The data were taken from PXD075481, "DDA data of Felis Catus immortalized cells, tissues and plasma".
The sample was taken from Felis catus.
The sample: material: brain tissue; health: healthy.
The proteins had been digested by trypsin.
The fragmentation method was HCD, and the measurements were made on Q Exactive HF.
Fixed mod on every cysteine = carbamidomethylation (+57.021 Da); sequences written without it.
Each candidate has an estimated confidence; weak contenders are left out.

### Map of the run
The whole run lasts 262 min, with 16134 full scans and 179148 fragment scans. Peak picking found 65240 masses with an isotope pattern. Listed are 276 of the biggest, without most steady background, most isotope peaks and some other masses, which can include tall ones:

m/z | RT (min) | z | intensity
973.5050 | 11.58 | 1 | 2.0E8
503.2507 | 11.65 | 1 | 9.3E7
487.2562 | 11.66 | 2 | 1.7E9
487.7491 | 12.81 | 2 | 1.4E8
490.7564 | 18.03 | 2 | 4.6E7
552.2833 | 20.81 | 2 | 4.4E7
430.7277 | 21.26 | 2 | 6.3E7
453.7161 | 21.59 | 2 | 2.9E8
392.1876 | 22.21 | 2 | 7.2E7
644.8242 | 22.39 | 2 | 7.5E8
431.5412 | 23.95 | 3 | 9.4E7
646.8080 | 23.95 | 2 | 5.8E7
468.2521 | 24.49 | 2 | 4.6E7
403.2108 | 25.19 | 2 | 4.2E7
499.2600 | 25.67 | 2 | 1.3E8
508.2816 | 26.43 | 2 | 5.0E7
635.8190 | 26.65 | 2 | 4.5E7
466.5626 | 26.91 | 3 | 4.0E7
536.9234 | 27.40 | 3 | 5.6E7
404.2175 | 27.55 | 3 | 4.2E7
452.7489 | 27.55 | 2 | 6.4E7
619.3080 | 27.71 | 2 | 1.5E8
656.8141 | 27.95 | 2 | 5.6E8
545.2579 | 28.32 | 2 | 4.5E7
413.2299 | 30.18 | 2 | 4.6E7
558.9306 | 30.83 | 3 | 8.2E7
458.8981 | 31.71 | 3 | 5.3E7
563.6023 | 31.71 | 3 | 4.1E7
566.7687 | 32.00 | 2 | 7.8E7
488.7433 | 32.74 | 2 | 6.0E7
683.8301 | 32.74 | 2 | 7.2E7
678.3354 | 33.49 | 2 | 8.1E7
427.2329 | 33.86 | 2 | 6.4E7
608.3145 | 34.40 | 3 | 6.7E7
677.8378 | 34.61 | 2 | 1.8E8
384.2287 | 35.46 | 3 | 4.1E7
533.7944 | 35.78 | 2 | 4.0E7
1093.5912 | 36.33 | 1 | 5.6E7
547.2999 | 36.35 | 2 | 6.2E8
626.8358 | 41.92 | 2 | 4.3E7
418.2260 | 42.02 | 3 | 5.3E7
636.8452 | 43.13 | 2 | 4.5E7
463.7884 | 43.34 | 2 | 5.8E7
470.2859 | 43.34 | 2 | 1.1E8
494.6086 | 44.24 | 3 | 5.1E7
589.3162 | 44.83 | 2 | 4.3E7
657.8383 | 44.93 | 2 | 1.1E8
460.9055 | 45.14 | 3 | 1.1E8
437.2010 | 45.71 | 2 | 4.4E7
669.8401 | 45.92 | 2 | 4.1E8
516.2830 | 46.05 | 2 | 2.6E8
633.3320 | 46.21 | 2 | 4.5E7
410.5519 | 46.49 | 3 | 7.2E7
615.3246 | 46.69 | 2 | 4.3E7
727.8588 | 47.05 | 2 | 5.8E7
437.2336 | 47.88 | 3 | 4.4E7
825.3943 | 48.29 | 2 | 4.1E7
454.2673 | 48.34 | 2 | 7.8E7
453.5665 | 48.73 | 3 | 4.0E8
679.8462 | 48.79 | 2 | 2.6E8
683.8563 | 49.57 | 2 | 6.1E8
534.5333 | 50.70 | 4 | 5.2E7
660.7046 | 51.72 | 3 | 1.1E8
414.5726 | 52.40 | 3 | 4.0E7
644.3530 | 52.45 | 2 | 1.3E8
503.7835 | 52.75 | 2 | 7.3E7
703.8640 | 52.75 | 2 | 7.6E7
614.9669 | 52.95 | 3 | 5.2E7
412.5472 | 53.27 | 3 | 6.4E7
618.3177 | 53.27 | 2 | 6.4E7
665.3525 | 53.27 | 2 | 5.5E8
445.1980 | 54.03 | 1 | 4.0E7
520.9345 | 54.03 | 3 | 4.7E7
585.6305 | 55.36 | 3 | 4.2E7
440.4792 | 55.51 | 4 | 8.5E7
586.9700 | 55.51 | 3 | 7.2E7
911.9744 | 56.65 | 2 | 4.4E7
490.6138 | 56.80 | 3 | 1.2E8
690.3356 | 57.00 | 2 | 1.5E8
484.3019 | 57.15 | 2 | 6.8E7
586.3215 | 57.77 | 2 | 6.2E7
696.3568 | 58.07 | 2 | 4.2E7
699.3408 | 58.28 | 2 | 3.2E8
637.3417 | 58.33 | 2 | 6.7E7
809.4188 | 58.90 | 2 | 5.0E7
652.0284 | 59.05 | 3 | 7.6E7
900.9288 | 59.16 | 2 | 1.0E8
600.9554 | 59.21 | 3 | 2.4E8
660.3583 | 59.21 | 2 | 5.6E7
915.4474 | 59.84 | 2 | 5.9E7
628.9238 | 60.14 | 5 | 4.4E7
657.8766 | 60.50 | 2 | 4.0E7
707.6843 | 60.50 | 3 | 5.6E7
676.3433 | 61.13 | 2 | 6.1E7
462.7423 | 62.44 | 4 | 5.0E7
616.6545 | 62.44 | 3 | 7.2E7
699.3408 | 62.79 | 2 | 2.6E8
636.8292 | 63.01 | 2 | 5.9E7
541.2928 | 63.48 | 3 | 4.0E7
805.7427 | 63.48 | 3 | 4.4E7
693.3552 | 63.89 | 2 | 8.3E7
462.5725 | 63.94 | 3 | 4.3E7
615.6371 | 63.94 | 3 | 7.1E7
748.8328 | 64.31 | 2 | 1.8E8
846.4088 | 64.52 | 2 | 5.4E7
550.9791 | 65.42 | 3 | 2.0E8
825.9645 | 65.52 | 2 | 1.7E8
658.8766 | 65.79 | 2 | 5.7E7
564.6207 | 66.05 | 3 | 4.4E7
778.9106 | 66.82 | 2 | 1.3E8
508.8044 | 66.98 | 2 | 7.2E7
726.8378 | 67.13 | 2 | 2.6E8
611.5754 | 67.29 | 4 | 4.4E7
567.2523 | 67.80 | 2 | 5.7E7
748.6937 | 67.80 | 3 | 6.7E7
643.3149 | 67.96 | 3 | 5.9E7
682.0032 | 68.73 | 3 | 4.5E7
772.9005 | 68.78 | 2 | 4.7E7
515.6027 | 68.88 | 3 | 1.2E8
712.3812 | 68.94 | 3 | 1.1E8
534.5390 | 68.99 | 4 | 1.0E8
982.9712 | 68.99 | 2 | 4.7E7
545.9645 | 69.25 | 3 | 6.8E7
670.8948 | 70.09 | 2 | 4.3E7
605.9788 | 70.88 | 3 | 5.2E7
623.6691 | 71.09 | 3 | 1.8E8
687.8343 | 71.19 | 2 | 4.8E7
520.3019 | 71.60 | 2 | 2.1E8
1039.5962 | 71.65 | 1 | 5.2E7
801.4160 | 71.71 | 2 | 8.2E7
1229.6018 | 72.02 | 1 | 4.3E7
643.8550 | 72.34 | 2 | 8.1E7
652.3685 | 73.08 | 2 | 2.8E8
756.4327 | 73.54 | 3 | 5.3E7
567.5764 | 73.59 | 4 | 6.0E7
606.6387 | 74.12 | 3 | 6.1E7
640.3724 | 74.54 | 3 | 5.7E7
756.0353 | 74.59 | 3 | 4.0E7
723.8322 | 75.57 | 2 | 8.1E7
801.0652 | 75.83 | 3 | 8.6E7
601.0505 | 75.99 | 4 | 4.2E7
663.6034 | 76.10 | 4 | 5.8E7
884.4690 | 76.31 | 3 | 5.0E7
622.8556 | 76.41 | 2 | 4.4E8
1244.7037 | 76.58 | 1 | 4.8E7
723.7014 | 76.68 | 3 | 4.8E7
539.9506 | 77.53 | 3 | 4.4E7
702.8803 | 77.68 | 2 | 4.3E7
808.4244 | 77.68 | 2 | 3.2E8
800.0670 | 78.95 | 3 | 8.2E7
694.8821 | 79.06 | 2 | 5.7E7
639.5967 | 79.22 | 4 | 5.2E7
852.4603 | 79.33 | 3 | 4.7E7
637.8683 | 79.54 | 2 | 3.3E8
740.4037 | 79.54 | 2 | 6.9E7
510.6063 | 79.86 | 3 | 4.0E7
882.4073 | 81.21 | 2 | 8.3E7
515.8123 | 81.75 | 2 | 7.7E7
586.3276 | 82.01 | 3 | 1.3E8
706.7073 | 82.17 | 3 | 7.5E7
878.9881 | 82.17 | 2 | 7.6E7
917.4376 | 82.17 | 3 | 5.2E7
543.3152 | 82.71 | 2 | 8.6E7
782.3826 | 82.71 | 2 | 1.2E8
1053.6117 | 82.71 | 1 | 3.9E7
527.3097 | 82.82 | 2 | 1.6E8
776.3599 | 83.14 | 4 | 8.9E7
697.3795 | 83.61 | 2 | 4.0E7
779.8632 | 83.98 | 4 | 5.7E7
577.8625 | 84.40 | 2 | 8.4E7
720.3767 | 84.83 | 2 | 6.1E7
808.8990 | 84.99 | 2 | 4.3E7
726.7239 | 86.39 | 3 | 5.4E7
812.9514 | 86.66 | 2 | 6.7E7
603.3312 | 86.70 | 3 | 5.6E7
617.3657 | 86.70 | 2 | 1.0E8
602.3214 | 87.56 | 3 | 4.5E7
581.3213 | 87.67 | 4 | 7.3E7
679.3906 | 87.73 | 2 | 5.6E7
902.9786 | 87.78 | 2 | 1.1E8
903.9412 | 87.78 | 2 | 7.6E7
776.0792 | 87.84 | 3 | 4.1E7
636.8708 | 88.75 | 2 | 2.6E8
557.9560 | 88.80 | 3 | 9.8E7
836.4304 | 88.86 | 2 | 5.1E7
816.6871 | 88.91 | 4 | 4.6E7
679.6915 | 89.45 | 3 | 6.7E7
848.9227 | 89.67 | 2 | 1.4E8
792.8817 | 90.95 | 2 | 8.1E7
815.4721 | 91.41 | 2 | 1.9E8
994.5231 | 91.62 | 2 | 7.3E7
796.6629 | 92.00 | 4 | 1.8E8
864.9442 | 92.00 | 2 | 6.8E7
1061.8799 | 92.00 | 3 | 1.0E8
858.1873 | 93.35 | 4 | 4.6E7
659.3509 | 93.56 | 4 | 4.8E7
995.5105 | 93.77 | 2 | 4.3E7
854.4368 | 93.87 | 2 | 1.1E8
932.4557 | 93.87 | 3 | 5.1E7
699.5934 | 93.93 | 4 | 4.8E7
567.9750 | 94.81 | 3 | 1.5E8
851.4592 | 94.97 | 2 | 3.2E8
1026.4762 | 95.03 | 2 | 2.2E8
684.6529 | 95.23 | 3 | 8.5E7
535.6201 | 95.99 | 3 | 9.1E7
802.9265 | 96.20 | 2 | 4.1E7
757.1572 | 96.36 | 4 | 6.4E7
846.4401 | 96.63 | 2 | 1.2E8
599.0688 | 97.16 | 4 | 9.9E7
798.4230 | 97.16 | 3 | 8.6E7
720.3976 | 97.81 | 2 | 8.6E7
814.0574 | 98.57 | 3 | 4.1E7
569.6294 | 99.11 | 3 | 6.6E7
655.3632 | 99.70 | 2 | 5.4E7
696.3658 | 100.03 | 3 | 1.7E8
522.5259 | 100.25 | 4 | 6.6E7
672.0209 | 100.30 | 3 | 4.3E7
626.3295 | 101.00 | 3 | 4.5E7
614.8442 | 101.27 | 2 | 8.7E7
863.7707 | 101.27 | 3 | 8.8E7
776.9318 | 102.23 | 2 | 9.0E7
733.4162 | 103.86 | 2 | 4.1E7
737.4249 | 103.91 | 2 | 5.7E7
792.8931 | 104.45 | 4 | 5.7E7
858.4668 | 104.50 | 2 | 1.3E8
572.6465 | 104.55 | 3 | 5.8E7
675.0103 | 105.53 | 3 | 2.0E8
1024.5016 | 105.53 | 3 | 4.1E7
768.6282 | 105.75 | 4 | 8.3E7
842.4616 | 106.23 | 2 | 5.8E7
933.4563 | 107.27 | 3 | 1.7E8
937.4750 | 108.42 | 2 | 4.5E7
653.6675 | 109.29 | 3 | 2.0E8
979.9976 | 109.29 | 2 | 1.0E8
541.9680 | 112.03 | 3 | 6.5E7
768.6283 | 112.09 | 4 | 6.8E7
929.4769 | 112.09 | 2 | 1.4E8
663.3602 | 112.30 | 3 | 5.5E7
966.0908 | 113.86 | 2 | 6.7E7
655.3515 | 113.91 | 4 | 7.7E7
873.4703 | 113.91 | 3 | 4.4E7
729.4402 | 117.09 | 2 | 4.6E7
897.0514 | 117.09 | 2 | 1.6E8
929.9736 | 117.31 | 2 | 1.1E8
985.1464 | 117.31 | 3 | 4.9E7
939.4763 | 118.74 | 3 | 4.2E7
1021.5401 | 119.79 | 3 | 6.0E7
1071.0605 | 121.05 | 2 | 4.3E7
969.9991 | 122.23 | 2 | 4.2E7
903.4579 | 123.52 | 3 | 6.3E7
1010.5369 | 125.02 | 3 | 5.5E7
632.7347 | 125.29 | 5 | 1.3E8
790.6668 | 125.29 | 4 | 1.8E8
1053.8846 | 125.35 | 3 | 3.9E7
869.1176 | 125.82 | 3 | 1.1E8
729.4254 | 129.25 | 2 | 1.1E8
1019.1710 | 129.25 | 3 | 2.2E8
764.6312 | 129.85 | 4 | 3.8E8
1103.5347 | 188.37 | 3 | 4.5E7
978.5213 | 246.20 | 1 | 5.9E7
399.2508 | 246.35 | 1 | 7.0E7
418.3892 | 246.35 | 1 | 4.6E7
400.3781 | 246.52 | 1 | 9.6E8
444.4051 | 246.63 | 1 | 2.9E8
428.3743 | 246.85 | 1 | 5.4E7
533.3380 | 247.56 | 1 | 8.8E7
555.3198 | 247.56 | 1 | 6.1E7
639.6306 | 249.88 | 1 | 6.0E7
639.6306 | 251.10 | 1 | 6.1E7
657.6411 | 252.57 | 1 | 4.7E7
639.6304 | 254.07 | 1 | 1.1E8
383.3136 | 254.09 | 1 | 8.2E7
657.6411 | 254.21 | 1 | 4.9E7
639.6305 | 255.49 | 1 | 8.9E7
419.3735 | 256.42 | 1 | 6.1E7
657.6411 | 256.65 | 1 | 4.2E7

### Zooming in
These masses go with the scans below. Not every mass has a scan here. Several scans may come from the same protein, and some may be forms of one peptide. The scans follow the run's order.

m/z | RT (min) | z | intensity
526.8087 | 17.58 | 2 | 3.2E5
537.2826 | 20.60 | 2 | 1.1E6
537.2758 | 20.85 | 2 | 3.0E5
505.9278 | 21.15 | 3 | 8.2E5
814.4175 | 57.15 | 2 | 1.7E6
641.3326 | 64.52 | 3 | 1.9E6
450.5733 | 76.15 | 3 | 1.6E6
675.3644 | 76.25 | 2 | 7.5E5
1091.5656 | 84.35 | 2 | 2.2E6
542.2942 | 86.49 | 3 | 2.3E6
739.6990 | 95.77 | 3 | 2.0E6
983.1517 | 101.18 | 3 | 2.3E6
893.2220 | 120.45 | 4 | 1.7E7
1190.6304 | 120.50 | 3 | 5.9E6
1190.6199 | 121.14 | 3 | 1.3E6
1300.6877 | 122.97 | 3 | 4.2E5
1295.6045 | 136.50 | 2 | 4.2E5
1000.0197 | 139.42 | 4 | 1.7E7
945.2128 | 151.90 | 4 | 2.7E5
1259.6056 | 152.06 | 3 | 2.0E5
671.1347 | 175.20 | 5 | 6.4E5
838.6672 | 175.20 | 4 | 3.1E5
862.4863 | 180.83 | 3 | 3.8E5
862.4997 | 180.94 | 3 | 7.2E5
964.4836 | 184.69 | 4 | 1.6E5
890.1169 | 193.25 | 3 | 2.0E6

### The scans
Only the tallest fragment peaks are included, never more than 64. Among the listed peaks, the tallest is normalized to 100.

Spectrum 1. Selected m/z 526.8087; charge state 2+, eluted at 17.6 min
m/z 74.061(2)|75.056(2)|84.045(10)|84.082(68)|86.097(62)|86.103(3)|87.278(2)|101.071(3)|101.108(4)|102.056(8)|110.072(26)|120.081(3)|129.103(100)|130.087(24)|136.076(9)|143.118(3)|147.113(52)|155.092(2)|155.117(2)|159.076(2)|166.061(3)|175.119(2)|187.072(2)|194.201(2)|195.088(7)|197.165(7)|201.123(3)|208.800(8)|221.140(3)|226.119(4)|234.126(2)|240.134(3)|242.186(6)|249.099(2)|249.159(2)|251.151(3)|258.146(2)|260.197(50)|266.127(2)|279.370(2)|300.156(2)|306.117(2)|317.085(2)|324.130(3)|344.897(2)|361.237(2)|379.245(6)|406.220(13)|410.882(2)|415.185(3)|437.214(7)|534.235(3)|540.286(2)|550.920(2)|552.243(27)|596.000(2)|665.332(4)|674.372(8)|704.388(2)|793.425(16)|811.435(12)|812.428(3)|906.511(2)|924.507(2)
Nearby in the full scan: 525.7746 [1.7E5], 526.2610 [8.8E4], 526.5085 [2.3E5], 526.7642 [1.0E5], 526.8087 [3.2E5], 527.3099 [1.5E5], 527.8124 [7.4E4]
Possible identities:
1. KIHGEIDIK	0.60
Peak annotations:
  84.045 imm E-H2O
  84.082 imm K-NH3
  86.097 imm L/I
  101.108 a_1
  102.056 imm E
  110.072 imm H
  129.103 y_1-H2O
  130.087 y_1-NH3
  147.113 y_1
  159.076 internal GE-CO
  187.072 internal GE
  195.088 internal HG
  242.186 b_2
  251.151 internal IH
  260.197 y_2
  300.156 internal GEI
  324.130 internal HGE
  361.237 b_3-H2O
  379.245 b_3
  406.220 y_7++
  415.185 internal GEID
  437.214 internal IHGE
  674.372 y_6
  793.425 b_7
  811.435 y_7
  906.511 b_8
  924.507 y_8

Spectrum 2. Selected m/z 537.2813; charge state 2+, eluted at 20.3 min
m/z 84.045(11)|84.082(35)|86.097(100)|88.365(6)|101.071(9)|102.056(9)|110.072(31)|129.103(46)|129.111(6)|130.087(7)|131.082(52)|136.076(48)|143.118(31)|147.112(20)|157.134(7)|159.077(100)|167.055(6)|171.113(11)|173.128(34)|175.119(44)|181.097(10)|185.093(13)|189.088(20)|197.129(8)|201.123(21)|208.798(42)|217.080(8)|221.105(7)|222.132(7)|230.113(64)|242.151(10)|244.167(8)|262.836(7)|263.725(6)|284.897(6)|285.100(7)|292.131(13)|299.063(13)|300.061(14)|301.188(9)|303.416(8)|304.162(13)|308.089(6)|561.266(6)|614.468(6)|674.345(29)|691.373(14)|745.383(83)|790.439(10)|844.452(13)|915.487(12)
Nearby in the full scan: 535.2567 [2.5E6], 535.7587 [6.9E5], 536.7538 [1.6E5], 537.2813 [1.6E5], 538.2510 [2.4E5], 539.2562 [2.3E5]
Possible identities:
1. SAAVALQEER	0.99
Peak annotations:
  84.045 imm E-H2O
  86.097 imm L/I
  101.071 imm Q
  102.056 imm E
  131.082 a_2
  143.118 internal AV-CO
  159.077 b_2
  171.113 internal AV
  175.119 y_1
  230.113 b_3
  242.151 internal LQ
  304.162 y_2
  561.266 y_4
  674.345 y_5
  745.383 y_6
  844.452 y_7
  915.487 y_8

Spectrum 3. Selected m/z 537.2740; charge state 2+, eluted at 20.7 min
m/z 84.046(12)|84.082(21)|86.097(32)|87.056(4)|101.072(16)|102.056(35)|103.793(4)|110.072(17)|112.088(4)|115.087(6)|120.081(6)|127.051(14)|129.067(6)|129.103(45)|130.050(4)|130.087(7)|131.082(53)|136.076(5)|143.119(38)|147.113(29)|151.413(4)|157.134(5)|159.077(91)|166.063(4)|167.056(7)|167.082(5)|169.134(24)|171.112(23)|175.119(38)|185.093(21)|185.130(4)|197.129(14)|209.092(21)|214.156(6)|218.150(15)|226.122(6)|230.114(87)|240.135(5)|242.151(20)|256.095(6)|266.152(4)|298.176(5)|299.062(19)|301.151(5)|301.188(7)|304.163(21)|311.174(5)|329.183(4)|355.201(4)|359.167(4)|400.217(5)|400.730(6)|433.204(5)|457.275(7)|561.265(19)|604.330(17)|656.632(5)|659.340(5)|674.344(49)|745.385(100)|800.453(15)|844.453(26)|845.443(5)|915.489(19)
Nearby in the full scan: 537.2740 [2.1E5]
The same precursor as scan 2 and at about the same time. Shared peaks include scan 2's b_3, y_1, y_2, y_4, y_5, y_6, y_7 and y_8.
Possible identities:
1. SAAVALQEER	0.90
Peak annotations:
  84.046 imm E-H2O
  86.097 imm L/I
  101.072 imm Q
  102.056 imm E
  112.088 imm R-NH3
  131.082 a_2
  143.119 internal AV-CO
  157.134 internal AL-CO
  159.077 b_2
  171.112 internal AV
  175.119 y_1
  185.130 internal AL
  214.156 internal LQ-CO
  230.114 b_3
  242.151 internal LQ
  301.188 a_4
  304.163 y_2
  311.174 b_4-H2O
  329.183 b_4
  400.217 b_5
  433.204 y_3
  561.265 y_4
  674.344 y_5
  745.385 y_6
  844.453 y_7
  915.489 y_8

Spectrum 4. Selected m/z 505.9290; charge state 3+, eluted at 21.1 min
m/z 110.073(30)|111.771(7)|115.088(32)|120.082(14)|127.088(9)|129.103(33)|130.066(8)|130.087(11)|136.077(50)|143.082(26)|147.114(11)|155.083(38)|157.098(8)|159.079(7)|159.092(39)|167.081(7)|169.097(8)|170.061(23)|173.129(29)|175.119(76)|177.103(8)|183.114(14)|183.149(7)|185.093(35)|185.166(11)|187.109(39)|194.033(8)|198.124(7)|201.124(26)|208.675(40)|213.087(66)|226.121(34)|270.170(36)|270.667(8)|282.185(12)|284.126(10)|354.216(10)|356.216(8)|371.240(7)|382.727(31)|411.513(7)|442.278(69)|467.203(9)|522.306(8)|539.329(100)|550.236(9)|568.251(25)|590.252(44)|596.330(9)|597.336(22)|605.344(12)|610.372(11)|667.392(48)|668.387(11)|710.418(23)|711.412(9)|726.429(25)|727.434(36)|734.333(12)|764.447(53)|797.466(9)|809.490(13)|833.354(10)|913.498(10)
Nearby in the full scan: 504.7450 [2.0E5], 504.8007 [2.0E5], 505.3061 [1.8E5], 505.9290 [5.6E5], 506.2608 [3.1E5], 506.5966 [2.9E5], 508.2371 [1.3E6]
Possible identities:
1. GSHGQTPSPGAPPLGR	0.99
Peak annotations:
  110.073 imm H
  175.119 y_1
  226.121 internal PGA
  270.170 y_5++
  382.727 y_8++
  442.278 y_4
  467.203 b_5
  522.306 y_5-NH3
  539.329 y_5
  550.236 b_6-H2O
  568.251 b_6
  610.372 y_6
  667.392 y_7
  734.333 b_8-H2O
  764.447 y_8

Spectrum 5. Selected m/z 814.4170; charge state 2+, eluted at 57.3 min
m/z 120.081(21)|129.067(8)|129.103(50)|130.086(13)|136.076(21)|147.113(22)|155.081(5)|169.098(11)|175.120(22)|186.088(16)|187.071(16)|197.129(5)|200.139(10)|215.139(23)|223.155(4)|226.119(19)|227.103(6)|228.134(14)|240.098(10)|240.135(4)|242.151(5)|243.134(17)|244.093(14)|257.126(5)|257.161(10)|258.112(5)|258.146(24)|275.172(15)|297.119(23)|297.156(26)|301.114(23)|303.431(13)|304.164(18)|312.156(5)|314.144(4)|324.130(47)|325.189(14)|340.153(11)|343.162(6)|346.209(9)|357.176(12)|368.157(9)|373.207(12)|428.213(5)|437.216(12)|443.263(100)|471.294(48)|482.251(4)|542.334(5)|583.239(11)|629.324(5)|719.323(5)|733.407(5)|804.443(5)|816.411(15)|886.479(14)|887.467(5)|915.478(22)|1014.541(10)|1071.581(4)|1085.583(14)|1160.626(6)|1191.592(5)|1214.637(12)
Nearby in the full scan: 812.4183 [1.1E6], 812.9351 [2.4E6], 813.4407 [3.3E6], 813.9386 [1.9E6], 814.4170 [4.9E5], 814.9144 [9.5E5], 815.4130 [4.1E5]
Possible identities:
1. GENLEAVVSEEPQVK	0.80
2. GENLEAVVSEEPVQK	0.20
These differ by one swap of neighbours.
Peak annotations for the first candidate:
  129.103 y_1-H2O
  130.086 y_1-NH3
  147.113 y_1
  187.071 b_2
  301.114 b_3
  325.189 internal PQV
  357.176 internal ENL
  428.213 internal NLEA
  471.294 y_4
  816.411 y_7
  915.478 y_8
  1014.541 y_9
  1085.583 y_10
  1214.637 y_11

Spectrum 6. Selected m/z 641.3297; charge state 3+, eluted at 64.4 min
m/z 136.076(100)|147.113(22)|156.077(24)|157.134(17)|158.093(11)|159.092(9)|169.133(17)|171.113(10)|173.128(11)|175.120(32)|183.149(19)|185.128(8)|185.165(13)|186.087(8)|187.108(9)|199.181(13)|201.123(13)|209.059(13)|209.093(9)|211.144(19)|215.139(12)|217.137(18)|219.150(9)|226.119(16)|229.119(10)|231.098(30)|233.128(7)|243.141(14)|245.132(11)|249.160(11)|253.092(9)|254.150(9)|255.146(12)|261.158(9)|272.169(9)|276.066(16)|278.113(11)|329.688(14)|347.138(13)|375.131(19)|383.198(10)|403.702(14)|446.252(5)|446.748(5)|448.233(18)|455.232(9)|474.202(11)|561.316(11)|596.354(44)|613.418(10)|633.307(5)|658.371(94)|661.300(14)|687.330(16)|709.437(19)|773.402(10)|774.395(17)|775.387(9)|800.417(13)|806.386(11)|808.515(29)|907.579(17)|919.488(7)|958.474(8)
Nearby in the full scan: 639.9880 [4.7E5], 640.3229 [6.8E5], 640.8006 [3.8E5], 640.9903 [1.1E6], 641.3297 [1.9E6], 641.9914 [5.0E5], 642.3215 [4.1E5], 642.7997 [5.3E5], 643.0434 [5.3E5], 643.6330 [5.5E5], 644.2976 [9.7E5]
Possible identities:
1. NKTEVDIYNADPLICR at M+1	0.99
Peak annotations:
  136.076 imm Y
  158.093 y_1-NH3
  175.120 y_1
  226.119 b_2-NH3
  243.141 b_2
  329.688 y_5++
  448.233 y_3
  455.232 b_4-H2O
  561.316 y_4
  658.371 y_5
  687.330 b_6
  773.402 y_6
  800.417 b_7
  958.474 y_8

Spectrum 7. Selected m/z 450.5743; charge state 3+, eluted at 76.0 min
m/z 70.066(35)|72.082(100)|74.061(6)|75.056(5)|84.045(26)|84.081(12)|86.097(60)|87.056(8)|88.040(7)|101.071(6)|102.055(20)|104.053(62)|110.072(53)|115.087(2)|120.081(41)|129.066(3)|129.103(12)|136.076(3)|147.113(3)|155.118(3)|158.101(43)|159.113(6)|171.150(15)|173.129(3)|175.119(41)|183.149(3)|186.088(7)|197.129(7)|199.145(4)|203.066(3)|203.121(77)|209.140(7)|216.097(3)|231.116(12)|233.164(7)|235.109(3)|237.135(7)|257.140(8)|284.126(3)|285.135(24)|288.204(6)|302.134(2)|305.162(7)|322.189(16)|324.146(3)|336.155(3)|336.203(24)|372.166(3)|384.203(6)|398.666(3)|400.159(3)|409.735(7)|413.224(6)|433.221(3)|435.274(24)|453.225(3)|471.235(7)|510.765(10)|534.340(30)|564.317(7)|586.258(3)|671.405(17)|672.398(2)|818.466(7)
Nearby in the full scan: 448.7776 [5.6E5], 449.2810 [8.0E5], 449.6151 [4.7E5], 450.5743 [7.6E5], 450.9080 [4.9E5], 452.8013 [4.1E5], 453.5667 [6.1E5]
Possible identities:
1. MVVSDFHVFIR	0.99
Peak annotations:
  72.082 imm V
  86.097 imm L/I
  88.040 imm D
  104.053 imm M
  110.072 imm H
  120.081 imm F
  171.150 internal VV-CO
  175.119 y_1
  199.145 internal VV
  203.066 internal SD
  203.121 a_2
  209.140 internal HV-CO
  231.116 b_2
  237.135 internal HV
  257.140 internal FH-CO
  284.126 internal VSD-H2O
  285.135 internal FH
  288.204 y_2
  302.134 internal VSD
  336.203 y_5++
  384.203 internal FHV
  400.159 internal DFH
  409.735 y_6++
  435.274 y_3
  510.765 y_8++
  534.340 y_4
  671.405 y_5
  818.466 y_6

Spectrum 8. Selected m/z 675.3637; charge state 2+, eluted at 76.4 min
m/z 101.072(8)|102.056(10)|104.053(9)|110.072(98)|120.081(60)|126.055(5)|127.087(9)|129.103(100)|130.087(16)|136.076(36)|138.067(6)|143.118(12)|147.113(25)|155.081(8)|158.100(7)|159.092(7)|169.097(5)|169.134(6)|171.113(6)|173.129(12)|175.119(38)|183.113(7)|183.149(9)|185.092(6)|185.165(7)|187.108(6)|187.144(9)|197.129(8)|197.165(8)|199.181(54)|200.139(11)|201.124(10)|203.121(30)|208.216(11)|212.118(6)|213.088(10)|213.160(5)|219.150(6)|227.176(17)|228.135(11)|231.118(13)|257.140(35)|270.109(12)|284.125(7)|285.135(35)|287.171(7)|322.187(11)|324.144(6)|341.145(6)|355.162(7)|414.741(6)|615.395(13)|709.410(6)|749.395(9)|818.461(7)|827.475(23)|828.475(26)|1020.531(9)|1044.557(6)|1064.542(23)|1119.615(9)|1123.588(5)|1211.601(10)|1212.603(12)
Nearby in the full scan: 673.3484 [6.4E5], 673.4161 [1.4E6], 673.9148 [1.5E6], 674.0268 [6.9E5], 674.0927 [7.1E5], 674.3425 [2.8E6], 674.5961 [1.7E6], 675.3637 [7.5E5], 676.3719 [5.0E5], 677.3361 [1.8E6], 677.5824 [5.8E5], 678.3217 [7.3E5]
Same neutral mass as scan 7, in a different charge state and at about the same time. Shared peaks include that scan's b_2, y_1 and y_6.
Possible identities:
1. MVVSDFHVFIR	0.90
Peak annotations:
  104.053 imm M
  110.072 imm H
  120.081 imm F
  175.119 y_1
  203.121 a_2
  231.118 b_2
  818.461 y_6
  1020.531 y_8
  1119.615 y_9

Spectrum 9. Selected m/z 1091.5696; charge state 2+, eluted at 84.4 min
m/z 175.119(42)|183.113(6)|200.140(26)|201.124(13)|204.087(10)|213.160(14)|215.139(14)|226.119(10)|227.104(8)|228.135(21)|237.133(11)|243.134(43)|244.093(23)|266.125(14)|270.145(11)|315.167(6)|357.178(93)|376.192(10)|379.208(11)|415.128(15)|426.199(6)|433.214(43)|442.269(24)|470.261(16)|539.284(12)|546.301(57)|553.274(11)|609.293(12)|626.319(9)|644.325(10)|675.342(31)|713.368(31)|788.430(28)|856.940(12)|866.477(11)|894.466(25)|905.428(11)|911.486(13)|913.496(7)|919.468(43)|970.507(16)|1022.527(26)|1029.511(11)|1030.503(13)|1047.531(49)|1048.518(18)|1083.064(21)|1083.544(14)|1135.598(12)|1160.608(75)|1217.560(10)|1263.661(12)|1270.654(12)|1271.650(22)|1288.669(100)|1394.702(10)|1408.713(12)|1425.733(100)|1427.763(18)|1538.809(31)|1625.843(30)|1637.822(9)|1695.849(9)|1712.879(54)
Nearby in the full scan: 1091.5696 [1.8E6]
Possible identities:
1. IENISSLHQLQMLELGSNR	0.99
Peak annotations:
  175.119 y_1
  183.113 internal IS-H2O
  200.140 internal NI-CO
  201.124 internal IS
  215.139 a_2
  228.135 internal NI
  243.134 b_2
  244.093 internal EN
  266.125 internal HQ
  315.167 internal NIS
  357.178 b_3
  376.192 y_3
  379.208 internal LHQ
  433.214 y_4
  442.269 a_4
  470.261 b_4
  539.284 b_5-H2O
  546.301 y_5
  626.319 b_6-H2O
  644.325 b_6
  675.342 y_6
  713.368 y_12++
  788.430 y_7
  856.940 y_15++
  866.477 a_8
  894.466 b_8
  913.496 y_16++
  919.468 y_8
  970.507 y_17++
  1022.527 b_9
  1029.511 y_9-H2O
  1030.503 y_9-NH3
  1047.531 y_9
  1083.064 p-NH3++
  1135.598 b_10
  1160.608 y_10
  1263.661 b_11
  1270.654 y_11-H2O
  1271.650 y_11-NH3
  1288.669 y_11
  1394.702 b_12
  1408.713 y_12-NH3
  1425.733 y_12
  1538.809 y_13
  1625.843 y_14
  1695.849 y_15-NH3
  1712.879 y_15

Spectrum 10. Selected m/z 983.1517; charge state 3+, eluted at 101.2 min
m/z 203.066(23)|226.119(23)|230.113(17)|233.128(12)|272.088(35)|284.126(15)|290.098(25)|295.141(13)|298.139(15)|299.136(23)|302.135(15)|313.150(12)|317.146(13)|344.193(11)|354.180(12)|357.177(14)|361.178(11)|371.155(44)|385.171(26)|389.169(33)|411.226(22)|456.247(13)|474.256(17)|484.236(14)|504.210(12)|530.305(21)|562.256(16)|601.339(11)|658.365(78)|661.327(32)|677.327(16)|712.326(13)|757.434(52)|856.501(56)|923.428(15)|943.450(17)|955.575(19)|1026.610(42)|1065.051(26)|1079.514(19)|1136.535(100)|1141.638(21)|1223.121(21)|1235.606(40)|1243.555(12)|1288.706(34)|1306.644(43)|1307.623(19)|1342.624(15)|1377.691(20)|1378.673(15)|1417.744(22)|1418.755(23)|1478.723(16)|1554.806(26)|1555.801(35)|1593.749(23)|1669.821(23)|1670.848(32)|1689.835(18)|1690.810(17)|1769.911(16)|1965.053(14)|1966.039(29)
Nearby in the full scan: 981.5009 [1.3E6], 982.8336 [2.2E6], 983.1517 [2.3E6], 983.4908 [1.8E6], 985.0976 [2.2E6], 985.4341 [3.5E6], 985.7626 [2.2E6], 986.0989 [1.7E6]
Possible identities:
1. QTPQSVPYQDLPHLVNADGQYLFCR at M+1	0.50
Peak annotations:
  230.113 b_2
  943.450 y_7
  1243.555 y_10
  1306.644 b_23++
  1342.624 y_11
  1689.835 y_14

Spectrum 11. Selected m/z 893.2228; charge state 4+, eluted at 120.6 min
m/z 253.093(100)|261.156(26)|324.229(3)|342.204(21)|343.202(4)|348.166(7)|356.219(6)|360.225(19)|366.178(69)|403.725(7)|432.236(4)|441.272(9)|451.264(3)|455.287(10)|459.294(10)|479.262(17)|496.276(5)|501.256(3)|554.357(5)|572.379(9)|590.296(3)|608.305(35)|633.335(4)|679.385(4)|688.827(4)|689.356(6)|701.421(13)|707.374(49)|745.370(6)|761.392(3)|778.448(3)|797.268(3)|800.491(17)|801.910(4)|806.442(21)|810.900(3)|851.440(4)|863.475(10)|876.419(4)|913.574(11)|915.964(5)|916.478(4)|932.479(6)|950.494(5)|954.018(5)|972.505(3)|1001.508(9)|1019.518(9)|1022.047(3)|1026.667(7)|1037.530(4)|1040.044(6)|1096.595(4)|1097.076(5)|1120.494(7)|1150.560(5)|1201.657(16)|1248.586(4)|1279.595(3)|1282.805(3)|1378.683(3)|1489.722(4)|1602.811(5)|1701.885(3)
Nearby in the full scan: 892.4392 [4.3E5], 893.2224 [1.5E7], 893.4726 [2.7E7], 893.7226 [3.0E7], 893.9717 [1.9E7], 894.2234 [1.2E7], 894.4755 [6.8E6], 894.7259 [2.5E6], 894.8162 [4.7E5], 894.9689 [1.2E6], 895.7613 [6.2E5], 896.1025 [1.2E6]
Possible identities:
1. DHIIEVVGSSMPLIGDHQDEDKQLIVELVVNK	0.99
Peak annotations:
  253.093 b_2
  261.156 y_2
  324.229 internal PLI
  342.204 internal IEV
  343.202 y_3-NH3
  348.166 b_3-H2O
  356.219 internal IIE
  360.225 y_3
  366.178 b_3
  403.725 b_7++
  432.236 b_8++
  441.272 internal IEVV
  451.264 a_4
  455.287 internal IIEV
  459.294 y_4
  479.262 b_4
  496.276 internal PLIGD
  572.379 y_5
  590.296 b_5-H2O
  608.305 b_5
  633.335 internal PLIGDH
  701.421 y_6
  707.374 b_6
  778.448 a_7
  800.491 y_7
  806.442 b_7
  913.574 y_8
  932.479 b_9-H2O
  950.494 b_9
  954.018 y_16++
  1019.518 b_10-H2O
  1026.667 y_9
  1037.530 b_10
  1040.044 y_18++
  1150.560 b_11-H2O
  1201.657 y_21++
  1282.805 y_11

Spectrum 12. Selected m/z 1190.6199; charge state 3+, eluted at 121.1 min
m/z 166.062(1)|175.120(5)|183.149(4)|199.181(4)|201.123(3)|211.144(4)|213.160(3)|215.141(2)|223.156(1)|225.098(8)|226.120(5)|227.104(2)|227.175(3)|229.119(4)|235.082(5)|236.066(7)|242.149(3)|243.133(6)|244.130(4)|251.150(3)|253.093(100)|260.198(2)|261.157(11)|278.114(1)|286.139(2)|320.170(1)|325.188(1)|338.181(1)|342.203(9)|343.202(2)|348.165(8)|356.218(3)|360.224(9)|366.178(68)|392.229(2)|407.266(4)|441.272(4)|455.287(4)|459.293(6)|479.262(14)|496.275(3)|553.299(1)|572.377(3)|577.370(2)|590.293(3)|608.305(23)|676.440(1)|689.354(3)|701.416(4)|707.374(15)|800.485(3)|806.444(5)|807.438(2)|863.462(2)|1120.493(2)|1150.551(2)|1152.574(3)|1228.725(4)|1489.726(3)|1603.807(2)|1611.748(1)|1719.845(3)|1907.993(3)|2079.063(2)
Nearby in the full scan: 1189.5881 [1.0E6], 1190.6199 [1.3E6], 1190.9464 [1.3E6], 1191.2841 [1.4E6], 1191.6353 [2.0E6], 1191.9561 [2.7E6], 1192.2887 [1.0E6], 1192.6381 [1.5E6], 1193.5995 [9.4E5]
Same neutral mass as scan 11, in a different charge state. Shared peaks include that scan's b_6, b_7, y_2, y_3, y_4, y_5, y_6 and y_7.
Possible identities:
1. DHIIEVVGSSMPLIGDHQDEDKQLIVELVVNK	0.90
Peak annotations:
  183.149 internal PL-CO
  199.181 internal II-CO
  201.123 internal EV-CO
  211.144 internal PL
  213.160 internal IV
  215.141 internal IE-CO
  223.156 internal HI-CO
  225.098 a_2
  227.175 internal II
  229.119 internal EV
  235.082 b_2-H2O
  242.149 internal QL
  243.133 internal IE
  244.130 y_2-NH3
  251.150 internal HI
  253.093 b_2
  261.157 y_2
  286.139 internal IGD
  338.181 a_3
  342.203 internal IEV
  343.202 y_3-NH3
  348.165 b_3-H2O
  356.218 internal IIE
  360.224 y_3
  366.178 b_3
  441.272 internal IEVV
  455.287 internal IIEV
  459.293 y_4
  479.262 b_4
  496.275 internal PLIGD
  572.377 y_5
  590.293 b_5-H2O
  608.305 b_5
  701.416 y_6
  707.374 b_6
  800.485 y_7
  806.444 b_7
  863.462 b_8
  1150.551 b_11-H2O
  2079.063 y_18

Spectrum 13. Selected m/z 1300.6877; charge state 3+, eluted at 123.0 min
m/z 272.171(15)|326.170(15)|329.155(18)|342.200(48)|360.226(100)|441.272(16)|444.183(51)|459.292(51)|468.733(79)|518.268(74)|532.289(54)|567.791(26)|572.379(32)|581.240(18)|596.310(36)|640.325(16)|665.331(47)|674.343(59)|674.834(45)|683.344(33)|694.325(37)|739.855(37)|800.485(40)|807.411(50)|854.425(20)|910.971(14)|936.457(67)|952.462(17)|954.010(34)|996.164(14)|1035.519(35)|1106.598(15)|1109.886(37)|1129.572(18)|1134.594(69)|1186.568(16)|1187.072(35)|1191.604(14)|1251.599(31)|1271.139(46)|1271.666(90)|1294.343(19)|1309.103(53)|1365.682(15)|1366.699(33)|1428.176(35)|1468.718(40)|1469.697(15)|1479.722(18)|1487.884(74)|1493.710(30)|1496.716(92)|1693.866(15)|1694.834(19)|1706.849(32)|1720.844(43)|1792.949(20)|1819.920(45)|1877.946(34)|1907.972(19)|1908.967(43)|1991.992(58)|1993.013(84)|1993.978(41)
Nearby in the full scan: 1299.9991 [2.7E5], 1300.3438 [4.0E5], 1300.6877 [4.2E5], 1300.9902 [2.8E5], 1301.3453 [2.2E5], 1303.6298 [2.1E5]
Possible identities:
1. DGRDHIIEVVGSSMPLIGDHQDEDKQLIVELVVNK at M+2	0.90
Peak annotations:
  329.155 b_3
  342.200 internal IEV
  360.226 y_3
  441.272 internal IEVV
  444.183 b_4
  459.292 y_4
  468.733 b_8++
  518.268 b_9++
  567.791 b_10++
  572.379 y_5
  581.240 b_5
  596.310 b_11++
  674.343 b_13-H2O++
  674.834 b_13-NH3++
  683.344 b_13++
  694.325 b_6
  739.855 b_14-H2O++
  800.485 y_7
  807.411 b_7
  936.457 b_8
  954.010 y_16++
  1035.519 b_9
  1106.598 a_10
  1134.594 b_10
  1186.568 b_22++
  1187.072 b_22++ iso1
  1191.604 b_11
  1294.343 p-NH3+++
  1365.682 b_13
  1428.176 b_26-NH3++
  1468.718 a_14
  1496.716 b_14
  1706.849 b_16
  1819.920 b_17
  1991.992 b_19

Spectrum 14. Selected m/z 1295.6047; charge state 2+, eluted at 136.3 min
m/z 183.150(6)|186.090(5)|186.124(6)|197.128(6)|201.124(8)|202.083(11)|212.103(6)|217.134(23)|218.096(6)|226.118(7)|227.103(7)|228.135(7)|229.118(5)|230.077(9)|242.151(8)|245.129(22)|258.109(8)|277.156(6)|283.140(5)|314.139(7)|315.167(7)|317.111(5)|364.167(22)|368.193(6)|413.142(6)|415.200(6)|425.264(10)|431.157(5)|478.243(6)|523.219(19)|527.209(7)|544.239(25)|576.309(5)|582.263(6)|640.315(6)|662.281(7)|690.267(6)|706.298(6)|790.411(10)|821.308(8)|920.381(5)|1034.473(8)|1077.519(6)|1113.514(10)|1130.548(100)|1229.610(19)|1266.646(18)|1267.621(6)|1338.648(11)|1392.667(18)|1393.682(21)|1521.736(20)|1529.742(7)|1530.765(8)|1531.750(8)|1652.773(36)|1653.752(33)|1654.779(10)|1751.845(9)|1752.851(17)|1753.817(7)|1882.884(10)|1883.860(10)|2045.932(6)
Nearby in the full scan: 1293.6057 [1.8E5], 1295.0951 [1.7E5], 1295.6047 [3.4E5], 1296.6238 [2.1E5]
Possible identities:
1. EREQ(deam)PPRFAQPGSFEYEYAMR at M+1	0.45
2. EREQPPRFAQPGSFEYEYAMR at M+2	0.10
Deamidation and a 13C precursor both add about 1 Da.
Peak annotations for the first candidate:
  415.200 b_3
  527.209 b_4-NH3
  544.239 b_4
  2045.932 y_17

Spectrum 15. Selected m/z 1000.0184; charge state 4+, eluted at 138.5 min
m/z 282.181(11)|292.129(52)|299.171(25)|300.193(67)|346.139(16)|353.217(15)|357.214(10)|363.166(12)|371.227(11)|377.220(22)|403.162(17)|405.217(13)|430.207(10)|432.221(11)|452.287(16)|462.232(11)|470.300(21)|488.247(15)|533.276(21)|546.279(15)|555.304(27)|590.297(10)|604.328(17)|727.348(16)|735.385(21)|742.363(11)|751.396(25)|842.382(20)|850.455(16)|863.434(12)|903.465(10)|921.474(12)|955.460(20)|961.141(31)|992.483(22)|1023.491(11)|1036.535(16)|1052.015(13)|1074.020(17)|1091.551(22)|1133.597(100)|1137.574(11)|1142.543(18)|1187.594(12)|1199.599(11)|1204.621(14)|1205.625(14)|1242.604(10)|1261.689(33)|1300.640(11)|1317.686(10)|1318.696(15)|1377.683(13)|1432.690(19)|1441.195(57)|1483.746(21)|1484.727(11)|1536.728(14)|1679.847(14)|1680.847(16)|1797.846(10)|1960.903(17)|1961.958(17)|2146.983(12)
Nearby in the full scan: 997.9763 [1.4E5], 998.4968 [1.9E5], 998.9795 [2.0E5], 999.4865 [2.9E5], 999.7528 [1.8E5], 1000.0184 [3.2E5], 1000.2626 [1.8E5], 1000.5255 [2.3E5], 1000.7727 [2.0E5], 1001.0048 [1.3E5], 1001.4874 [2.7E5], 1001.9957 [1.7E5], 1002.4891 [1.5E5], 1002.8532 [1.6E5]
Possible identities:
1. SLVIGLQYAGIPSVNSLHSVYNFCDKPWVFAQMVR at M+1	0.80
2. SLVIGLQ(deam)YAGIPSVNSLHSVYNFCDKPWVFAQMVR	0.10
Peak annotations for the first candidate:
  282.181 b_3-H2O
  292.129 internal QY
  299.171 internal GLQ
  300.193 b_3
  363.166 internal QYA
  452.287 b_5-H2O
  462.232 internal GLQY
  470.300 b_5
  533.276 y_4
  604.328 y_5
  751.396 y_6
  850.455 y_7
  961.141 y_24+++
  1036.535 y_8
  1074.020 y_17++
  1133.597 y_9
  1142.543 y_18++
  1242.604 y_20++
  1261.689 y_10
  1432.690 y_24-NH3++
  1441.195 y_24++
  1536.728 y_12
  1797.846 y_14
  1960.903 y_15
  2146.983 y_17

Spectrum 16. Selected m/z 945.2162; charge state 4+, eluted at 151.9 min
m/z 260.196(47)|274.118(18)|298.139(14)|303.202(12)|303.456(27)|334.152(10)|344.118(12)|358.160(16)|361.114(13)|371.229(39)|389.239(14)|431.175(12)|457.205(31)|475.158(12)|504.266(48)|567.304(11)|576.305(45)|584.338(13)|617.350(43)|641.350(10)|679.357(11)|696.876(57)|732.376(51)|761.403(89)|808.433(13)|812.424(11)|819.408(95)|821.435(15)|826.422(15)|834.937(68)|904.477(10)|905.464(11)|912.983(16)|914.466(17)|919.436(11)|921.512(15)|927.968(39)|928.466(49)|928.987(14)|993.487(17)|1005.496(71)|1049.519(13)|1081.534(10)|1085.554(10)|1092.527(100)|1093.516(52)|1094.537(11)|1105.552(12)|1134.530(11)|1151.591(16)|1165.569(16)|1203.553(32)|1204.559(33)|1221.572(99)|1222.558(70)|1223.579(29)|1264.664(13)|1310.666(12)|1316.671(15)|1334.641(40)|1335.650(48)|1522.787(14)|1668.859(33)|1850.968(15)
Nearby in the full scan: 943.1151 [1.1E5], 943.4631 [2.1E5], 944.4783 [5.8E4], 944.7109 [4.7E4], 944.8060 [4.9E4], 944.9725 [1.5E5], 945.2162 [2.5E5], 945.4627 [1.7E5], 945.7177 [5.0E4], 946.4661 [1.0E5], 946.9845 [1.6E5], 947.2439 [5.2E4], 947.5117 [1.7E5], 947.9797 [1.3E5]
Possible identities:
1. KIENVSHLTELQEFWMNDNLLESWSDLDELK at M+2	0.75
2. KIENVSHLTELQEFWMNDN(deam)LLESWSDLDELK at M+1	0.10
3. KIENVSHLTELQEFWMN(deam)DNLLESWSDLDELK at M+1	0.10
Deamidation and a 13C precursor both add about 1 Da.
Peak annotations for the first candidate:
  260.196 y_2
  274.118 internal SW
  334.152 internal FW
  344.118 internal NDN
  358.160 internal LDE
  371.229 b_3
  389.239 y_3
  431.175 internal SDLD
  457.205 internal NDNL
  475.158 internal MNDN
  504.266 y_4
  567.304 b_5-NH3
  576.305 b_10++
  584.338 b_5
  617.350 y_5
  696.876 b_12++
  732.376 y_6
  761.403 b_13++
  808.433 b_7
  819.408 y_7
  826.422 b_14-NH3++
  834.937 b_14++
  904.477 b_8-NH3
  921.512 b_8
  927.968 b_15++
  928.466 b_15++ iso1
  993.487 b_16++
  1005.496 y_8
  1092.527 y_9
  1151.591 b_10
  1203.553 y_10-H2O
  1204.559 y_10-H2O iso1
  1221.572 y_10
  1334.641 y_11
  1335.650 y_11 iso1
  1668.859 b_14

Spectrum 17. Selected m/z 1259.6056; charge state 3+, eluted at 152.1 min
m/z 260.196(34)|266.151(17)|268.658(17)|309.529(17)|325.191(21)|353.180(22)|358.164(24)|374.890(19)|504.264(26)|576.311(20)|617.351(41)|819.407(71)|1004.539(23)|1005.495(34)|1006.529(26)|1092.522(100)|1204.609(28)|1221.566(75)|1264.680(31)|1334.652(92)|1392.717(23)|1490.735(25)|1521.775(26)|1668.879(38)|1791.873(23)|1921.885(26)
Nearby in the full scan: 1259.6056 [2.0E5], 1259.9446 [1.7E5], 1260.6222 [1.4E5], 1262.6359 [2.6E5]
Possible identities:
1. KIENVSHLTELQEFWMNDNLLESWSDLDELK at M+1	0.65
2. KIENVSHLTELQEFWMN(deam)DNLLESWSDLDELK	0.15
3. KIENVSHLTELQEFWMNDN(deam)LLESWSDLDELK	0.10
Deamidation and a 13C precursor both add about 1 Da.
Peak annotations for the first candidate:
  260.196 y_2
  358.164 internal LDE
  504.264 y_4
  576.311 b_10++
  617.351 y_5
  819.407 y_7
  1004.539 b_9-H2O
  1005.495 y_8
  1092.522 y_9
  1221.566 y_10
  1264.680 b_11
  1334.652 y_11
  1521.775 b_13
  1668.879 b_14
  1921.885 y_16

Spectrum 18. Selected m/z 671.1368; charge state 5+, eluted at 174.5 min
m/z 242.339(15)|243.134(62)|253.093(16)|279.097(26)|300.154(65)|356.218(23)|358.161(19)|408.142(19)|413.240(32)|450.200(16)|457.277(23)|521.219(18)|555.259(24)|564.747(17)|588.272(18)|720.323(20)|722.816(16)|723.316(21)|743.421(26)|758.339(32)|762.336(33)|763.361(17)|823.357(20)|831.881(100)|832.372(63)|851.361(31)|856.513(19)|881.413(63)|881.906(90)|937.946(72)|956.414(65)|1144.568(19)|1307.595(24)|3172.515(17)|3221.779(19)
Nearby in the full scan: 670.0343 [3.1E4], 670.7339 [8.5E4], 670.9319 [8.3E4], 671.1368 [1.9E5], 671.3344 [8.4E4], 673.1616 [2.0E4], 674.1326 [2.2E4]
Possible identities:
1. YDELAQMLVGLELLVFAHDHVGHGQSEGER at M+2	0.90
Peak annotations:
  243.134 internal EL
  253.093 internal HD
  279.097 b_2
  300.154 internal GLE
  356.218 internal LEL
  358.161 internal DEL
  408.142 b_3
  413.240 internal GLEL
  450.200 y_8++
  521.219 b_4
  588.272 y_11-NH3++
  720.323 b_6
  722.816 y_13++
  723.316 y_13++ iso1
  758.339 y_14++
  762.336 y_7
  823.357 y_15-NH3++
  831.881 y_15++
  851.361 b_7
  881.413 y_16++
  937.946 y_17++
  956.414 y_9
  1307.595 y_12

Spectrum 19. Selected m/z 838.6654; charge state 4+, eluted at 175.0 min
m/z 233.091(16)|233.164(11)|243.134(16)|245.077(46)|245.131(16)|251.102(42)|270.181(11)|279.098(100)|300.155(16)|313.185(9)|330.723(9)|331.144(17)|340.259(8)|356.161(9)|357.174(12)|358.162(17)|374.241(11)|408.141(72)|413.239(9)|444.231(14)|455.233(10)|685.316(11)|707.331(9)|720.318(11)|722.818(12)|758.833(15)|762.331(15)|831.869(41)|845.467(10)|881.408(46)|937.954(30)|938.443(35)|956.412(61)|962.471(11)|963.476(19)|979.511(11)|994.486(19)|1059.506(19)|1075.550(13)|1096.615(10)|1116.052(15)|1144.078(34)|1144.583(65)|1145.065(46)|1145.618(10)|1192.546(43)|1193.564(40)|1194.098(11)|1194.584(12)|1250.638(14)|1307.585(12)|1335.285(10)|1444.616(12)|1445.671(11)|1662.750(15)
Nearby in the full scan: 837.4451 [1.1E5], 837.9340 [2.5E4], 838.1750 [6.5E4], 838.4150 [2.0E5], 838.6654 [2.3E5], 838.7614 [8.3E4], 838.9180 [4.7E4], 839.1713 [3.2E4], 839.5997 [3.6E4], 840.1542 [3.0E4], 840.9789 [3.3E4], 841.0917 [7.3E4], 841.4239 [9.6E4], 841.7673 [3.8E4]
Possible identities:
1. YDELAQMLVGLELLVFAHDHVGHGQSEGER at M+2	0.90
Peak annotations:
  243.134 internal EL
  245.077 internal DE
  245.131 internal ML
  251.102 a_2
  270.181 internal LVG
  279.098 b_2
  300.155 internal GLE
  313.185 internal LAQ
  331.144 internal AQM
  358.162 internal DEL
  408.141 b_3
  413.239 internal GLEL
  444.231 internal LAQM
  720.318 b_6
  722.818 y_13++
  762.331 y_7
  831.869 y_15++
  881.408 y_16++
  937.954 y_17++
  956.412 y_9
  994.486 y_18++
  1144.078 y_21++
  1144.583 y_21++ iso1
  1192.546 y_11
  1307.585 y_12
  1444.616 y_13
  1662.750 y_15

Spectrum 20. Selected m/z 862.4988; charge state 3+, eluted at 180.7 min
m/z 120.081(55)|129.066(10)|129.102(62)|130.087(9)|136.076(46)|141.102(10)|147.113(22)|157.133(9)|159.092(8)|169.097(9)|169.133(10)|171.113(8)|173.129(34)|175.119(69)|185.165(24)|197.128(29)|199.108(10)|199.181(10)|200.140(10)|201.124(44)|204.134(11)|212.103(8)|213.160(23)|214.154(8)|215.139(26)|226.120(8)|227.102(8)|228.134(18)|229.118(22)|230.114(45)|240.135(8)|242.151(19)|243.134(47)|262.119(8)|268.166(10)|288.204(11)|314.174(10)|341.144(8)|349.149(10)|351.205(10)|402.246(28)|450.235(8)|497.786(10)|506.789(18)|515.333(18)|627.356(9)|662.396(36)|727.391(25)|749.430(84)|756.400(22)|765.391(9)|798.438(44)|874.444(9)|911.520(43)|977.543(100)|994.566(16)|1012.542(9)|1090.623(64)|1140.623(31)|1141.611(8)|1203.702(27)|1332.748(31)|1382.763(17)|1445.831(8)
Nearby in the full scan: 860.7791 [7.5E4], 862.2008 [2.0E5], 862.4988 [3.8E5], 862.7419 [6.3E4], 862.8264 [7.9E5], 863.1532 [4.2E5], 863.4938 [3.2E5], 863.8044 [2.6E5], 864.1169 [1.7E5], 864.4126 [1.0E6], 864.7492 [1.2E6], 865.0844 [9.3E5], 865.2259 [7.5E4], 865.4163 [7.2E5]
Possible identities:
1. KIENLEALTQLEILDISFNLLR	0.99
Peak annotations:
  120.081 imm F
  173.129 internal IS-CO
  175.119 y_1
  197.128 internal LT-H2O
  200.140 internal NL-CO
  201.124 internal IS
  212.103 internal TQ-H2O
  214.154 internal QL-CO
  215.139 internal LT
  228.134 internal NL
  229.118 internal LD
  230.114 internal TQ
  242.151 internal QL
  243.134 internal IE
  262.119 internal FN
  288.204 y_2
  349.149 internal SFN
  497.786 b_9-H2O++
  506.789 b_9++
  515.333 y_4
  627.356 b_11++
  662.396 y_5
  727.391 b_6
  749.430 y_6
  798.438 b_7
  911.520 b_8
  977.543 y_8
  994.566 y_17++
  1090.623 y_9
  1140.623 b_10
  1203.702 y_10
  1332.748 y_11
  1382.763 b_12
  1445.831 y_12

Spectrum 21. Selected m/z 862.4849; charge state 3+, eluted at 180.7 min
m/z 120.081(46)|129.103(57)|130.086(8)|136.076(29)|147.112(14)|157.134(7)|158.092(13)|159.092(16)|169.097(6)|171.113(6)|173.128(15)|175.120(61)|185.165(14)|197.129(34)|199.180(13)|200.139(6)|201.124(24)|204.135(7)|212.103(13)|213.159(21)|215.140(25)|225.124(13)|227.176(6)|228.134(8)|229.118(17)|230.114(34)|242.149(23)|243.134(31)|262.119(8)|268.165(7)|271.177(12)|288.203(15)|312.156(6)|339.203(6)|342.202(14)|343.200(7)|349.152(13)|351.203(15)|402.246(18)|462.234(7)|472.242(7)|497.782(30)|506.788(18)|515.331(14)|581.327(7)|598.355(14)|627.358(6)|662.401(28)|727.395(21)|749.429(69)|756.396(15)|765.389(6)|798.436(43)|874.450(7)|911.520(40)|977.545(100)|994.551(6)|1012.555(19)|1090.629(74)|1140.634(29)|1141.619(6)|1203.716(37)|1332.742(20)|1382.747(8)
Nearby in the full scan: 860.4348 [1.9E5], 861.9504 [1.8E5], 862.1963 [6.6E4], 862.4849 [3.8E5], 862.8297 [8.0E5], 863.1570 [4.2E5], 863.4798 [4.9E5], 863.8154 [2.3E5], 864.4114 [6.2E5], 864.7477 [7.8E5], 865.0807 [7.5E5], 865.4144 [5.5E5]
Same precursor as scan 20 and at about the same time. Recurring here: scan 20's y_4, y_5, y_6, y_8, y_9, y_10, y_11 and y_17++.
Possible identities:
1. KIENLEALTQLEILDISFNLLR	0.99
Peak annotations:
  120.081 imm F
  158.092 y_1-NH3
  173.128 internal IS-CO
  175.120 y_1
  197.129 internal LT-H2O
  199.180 internal IL-CO
  200.139 internal NL-CO
  201.124 internal IS
  212.103 internal TQ-H2O
  215.140 internal LT
  225.124 internal IE-H2O
  227.176 internal IL
  228.134 internal NL
  229.118 internal LD
  230.114 internal TQ
  242.149 internal QL
  243.134 internal IE
  262.119 internal FN
  271.177 y_2-NH3
  288.203 y_2
  342.202 internal ILD
  343.200 internal LTQ
  349.152 internal SFN
  462.234 internal ISFN
  472.242 internal TQLE
  497.782 b_9-H2O++
  506.788 b_9++
  515.331 y_4
  581.327 b_5-NH3
  598.355 b_5
  627.358 b_11++
  662.401 y_5
  727.395 b_6
  749.429 y_6
  798.436 b_7
  911.520 b_8
  977.545 y_8
  994.551 y_17++
  1012.555 b_9
  1090.629 y_9
  1140.634 b_10
  1203.716 y_10
  1332.742 y_11
  1382.747 b_12

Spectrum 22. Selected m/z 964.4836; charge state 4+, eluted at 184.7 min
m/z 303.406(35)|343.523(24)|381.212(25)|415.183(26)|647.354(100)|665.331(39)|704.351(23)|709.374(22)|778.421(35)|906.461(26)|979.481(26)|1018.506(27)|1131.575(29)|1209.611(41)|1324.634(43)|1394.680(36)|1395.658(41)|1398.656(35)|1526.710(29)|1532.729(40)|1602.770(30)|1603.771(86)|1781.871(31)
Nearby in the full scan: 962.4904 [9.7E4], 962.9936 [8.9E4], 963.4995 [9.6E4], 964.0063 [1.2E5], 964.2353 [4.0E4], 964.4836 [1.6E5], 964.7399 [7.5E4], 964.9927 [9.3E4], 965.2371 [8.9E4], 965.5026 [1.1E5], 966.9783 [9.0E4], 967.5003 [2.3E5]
Possible identities:
1. IHGEIDIKVEQAEFSDLNLVAHAN(deam)GGFSVDMEVLR at M+1	0.90
Peak annotations:
  647.354 y_5
  665.331 b_6
  778.421 b_7
  906.461 b_16++
  1209.611 y_11
  1324.634 y_12
  1395.658 y_13
  1532.729 y_14
  1603.771 y_15

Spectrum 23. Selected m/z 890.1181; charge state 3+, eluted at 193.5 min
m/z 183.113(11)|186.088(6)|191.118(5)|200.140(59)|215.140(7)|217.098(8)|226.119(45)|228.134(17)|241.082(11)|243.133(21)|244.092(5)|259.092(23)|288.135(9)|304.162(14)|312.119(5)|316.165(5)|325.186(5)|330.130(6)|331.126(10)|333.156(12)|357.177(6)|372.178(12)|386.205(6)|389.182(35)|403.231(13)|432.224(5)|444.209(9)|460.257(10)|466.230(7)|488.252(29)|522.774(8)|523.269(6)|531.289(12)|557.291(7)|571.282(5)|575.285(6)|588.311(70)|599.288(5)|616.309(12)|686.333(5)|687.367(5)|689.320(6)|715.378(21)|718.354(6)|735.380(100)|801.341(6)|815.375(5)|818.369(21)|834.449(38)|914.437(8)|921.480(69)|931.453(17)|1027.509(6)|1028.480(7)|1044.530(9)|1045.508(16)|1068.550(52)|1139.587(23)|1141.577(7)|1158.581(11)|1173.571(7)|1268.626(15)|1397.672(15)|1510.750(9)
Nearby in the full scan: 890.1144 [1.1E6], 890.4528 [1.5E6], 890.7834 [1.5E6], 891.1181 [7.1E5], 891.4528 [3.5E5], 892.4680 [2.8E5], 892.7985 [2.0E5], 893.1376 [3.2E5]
Possible identities:
1. NLPQYVSNELLEEAFSVFGQVER	0.98
Peak annotations:
  186.088 internal GQ
  200.140 a_2
  215.140 internal EL-CO
  226.119 internal PQ
  228.134 b_2
  241.082 internal EE-H2O
  243.133 internal EL
  244.092 internal NE
  259.092 internal EE
  304.162 y_2
  312.119 internal EEA-H2O
  325.186 b_3
  330.130 internal EEA
  331.126 internal SNE
  333.156 internal FGQ
  357.177 internal NEL
  372.178 internal LEE
  386.205 y_3-NH3
  389.182 internal PQY
  403.231 y_3
  432.224 internal VFGQ
  444.209 internal SNEL
  488.252 internal PQYV
  531.289 y_4
  571.282 y_5-NH3
  575.285 internal PQYVS
  588.311 y_5
  599.288 b_5-NH3
  616.309 b_5
  715.378 b_6
  718.354 y_6-NH3
  735.380 y_6
  834.449 y_7
  921.480 y_8
  1068.550 y_9
  1139.587 y_10
  1158.581 b_10
  1268.626 y_11
  1397.672 y_12
  1510.750 y_13

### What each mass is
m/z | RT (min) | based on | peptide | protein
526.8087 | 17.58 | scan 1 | KIHGEIDIK (uncertain) | SYN1, if the peptide is right
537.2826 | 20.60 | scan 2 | SAAVALQEER | ACAD8
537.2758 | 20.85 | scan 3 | SAAVALQEER | ACAD8
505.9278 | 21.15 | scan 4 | GSHGQTPSPGAPPLGR | SYN1
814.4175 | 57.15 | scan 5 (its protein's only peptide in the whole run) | GENLEAVVSEEPQVK (uncertain) | CD99L2, if the peptide is right (rests on one peptide)
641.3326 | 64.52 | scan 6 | NKTEVDIYNADPLICR at M+1 | MGLL
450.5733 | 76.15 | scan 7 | MVVSDFHVFIR | MGLL
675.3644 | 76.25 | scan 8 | MVVSDFHVFIR | MGLL
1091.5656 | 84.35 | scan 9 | IENISSLHQLQMLELGSNR | PPP1R7
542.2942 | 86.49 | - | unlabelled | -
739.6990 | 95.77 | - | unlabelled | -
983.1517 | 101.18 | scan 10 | QTPQSVPYQDLPHLVNADGQYLFCR at M+1 (uncertain) | MGLL, if the peptide is right
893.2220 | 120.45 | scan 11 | DHIIEVVGSSMPLIGDHQDEDKQLIVELVVNK | SYN1
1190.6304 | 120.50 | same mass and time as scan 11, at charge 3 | DHIIEVVGSSMPLIGDHQDEDKQLIVELVVNK | SYN1
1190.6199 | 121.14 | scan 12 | DHIIEVVGSSMPLIGDHQDEDKQLIVELVVNK | SYN1
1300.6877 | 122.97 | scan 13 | DGRDHIIEVVGSSMPLIGDHQDEDKQLIVELVVNK at M+2 | SYN1
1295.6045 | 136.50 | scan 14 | EREQ(deam)PPRFAQPGSFEYEYAMR at M+1 (only a guess) | NONO, if the peptide is right
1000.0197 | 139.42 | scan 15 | SLVIGLQYAGIPSVNSLHSVYNFCDKPWVFAQMVR at M+1 (modification uncertain) | SYN1
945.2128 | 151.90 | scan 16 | KIENVSHLTELQEFWMNDNLLESWSDLDELK at M+2 (uncertain) | PPP1R7
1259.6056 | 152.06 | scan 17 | KIENVSHLTELQEFWMNDNLLESWSDLDELK at M+1 (uncertain) | PPP1R7
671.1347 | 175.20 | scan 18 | YDELAQMLVGLELLVFAHDHVGHGQSEGER at M+2 | MGLL
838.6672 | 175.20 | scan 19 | YDELAQMLVGLELLVFAHDHVGHGQSEGER at M+2 | MGLL
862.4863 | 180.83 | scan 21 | KIENLEALTQLEILDISFNLLR | PPP1R7
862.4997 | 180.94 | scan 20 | KIENLEALTQLEILDISFNLLR | PPP1R7
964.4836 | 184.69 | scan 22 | IHGEIDIKVEQAEFSDLNLVAHAN(deam)GGFSVDMEVLR at M+1 | SYN1
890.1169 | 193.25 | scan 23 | NLPQYVSNELLEEAFSVFGQVER | NONO

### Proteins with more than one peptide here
- Scans 4, 11, 12, 13, 15 and 22: 5 peptides of Synapsin-1 (SYN1, A0ABI7VZJ9). These scans cover residues 135-169, 200-234, 379-413 and 431-446 of its 706 residues. Scan 1 may belong here too.
- Scans 6, 7, 8, 18 and 19: 3 peptides of Serine aminopeptidase S33 domain-containing protein (MGLL, A0ABI7WSU9). These scans cover residues 101-141 and 253-268 of its 368 residues. Scan 10 may belong here too.
- Scans 9, 16, 17, 20 and 21: 3 peptides of Protein phosphatase 1 regulatory subunit 7 (PPP1R7, A0ABI7XGP7). These scans cover residues 128-149, 173-191 and 282-312 of its 354 residues.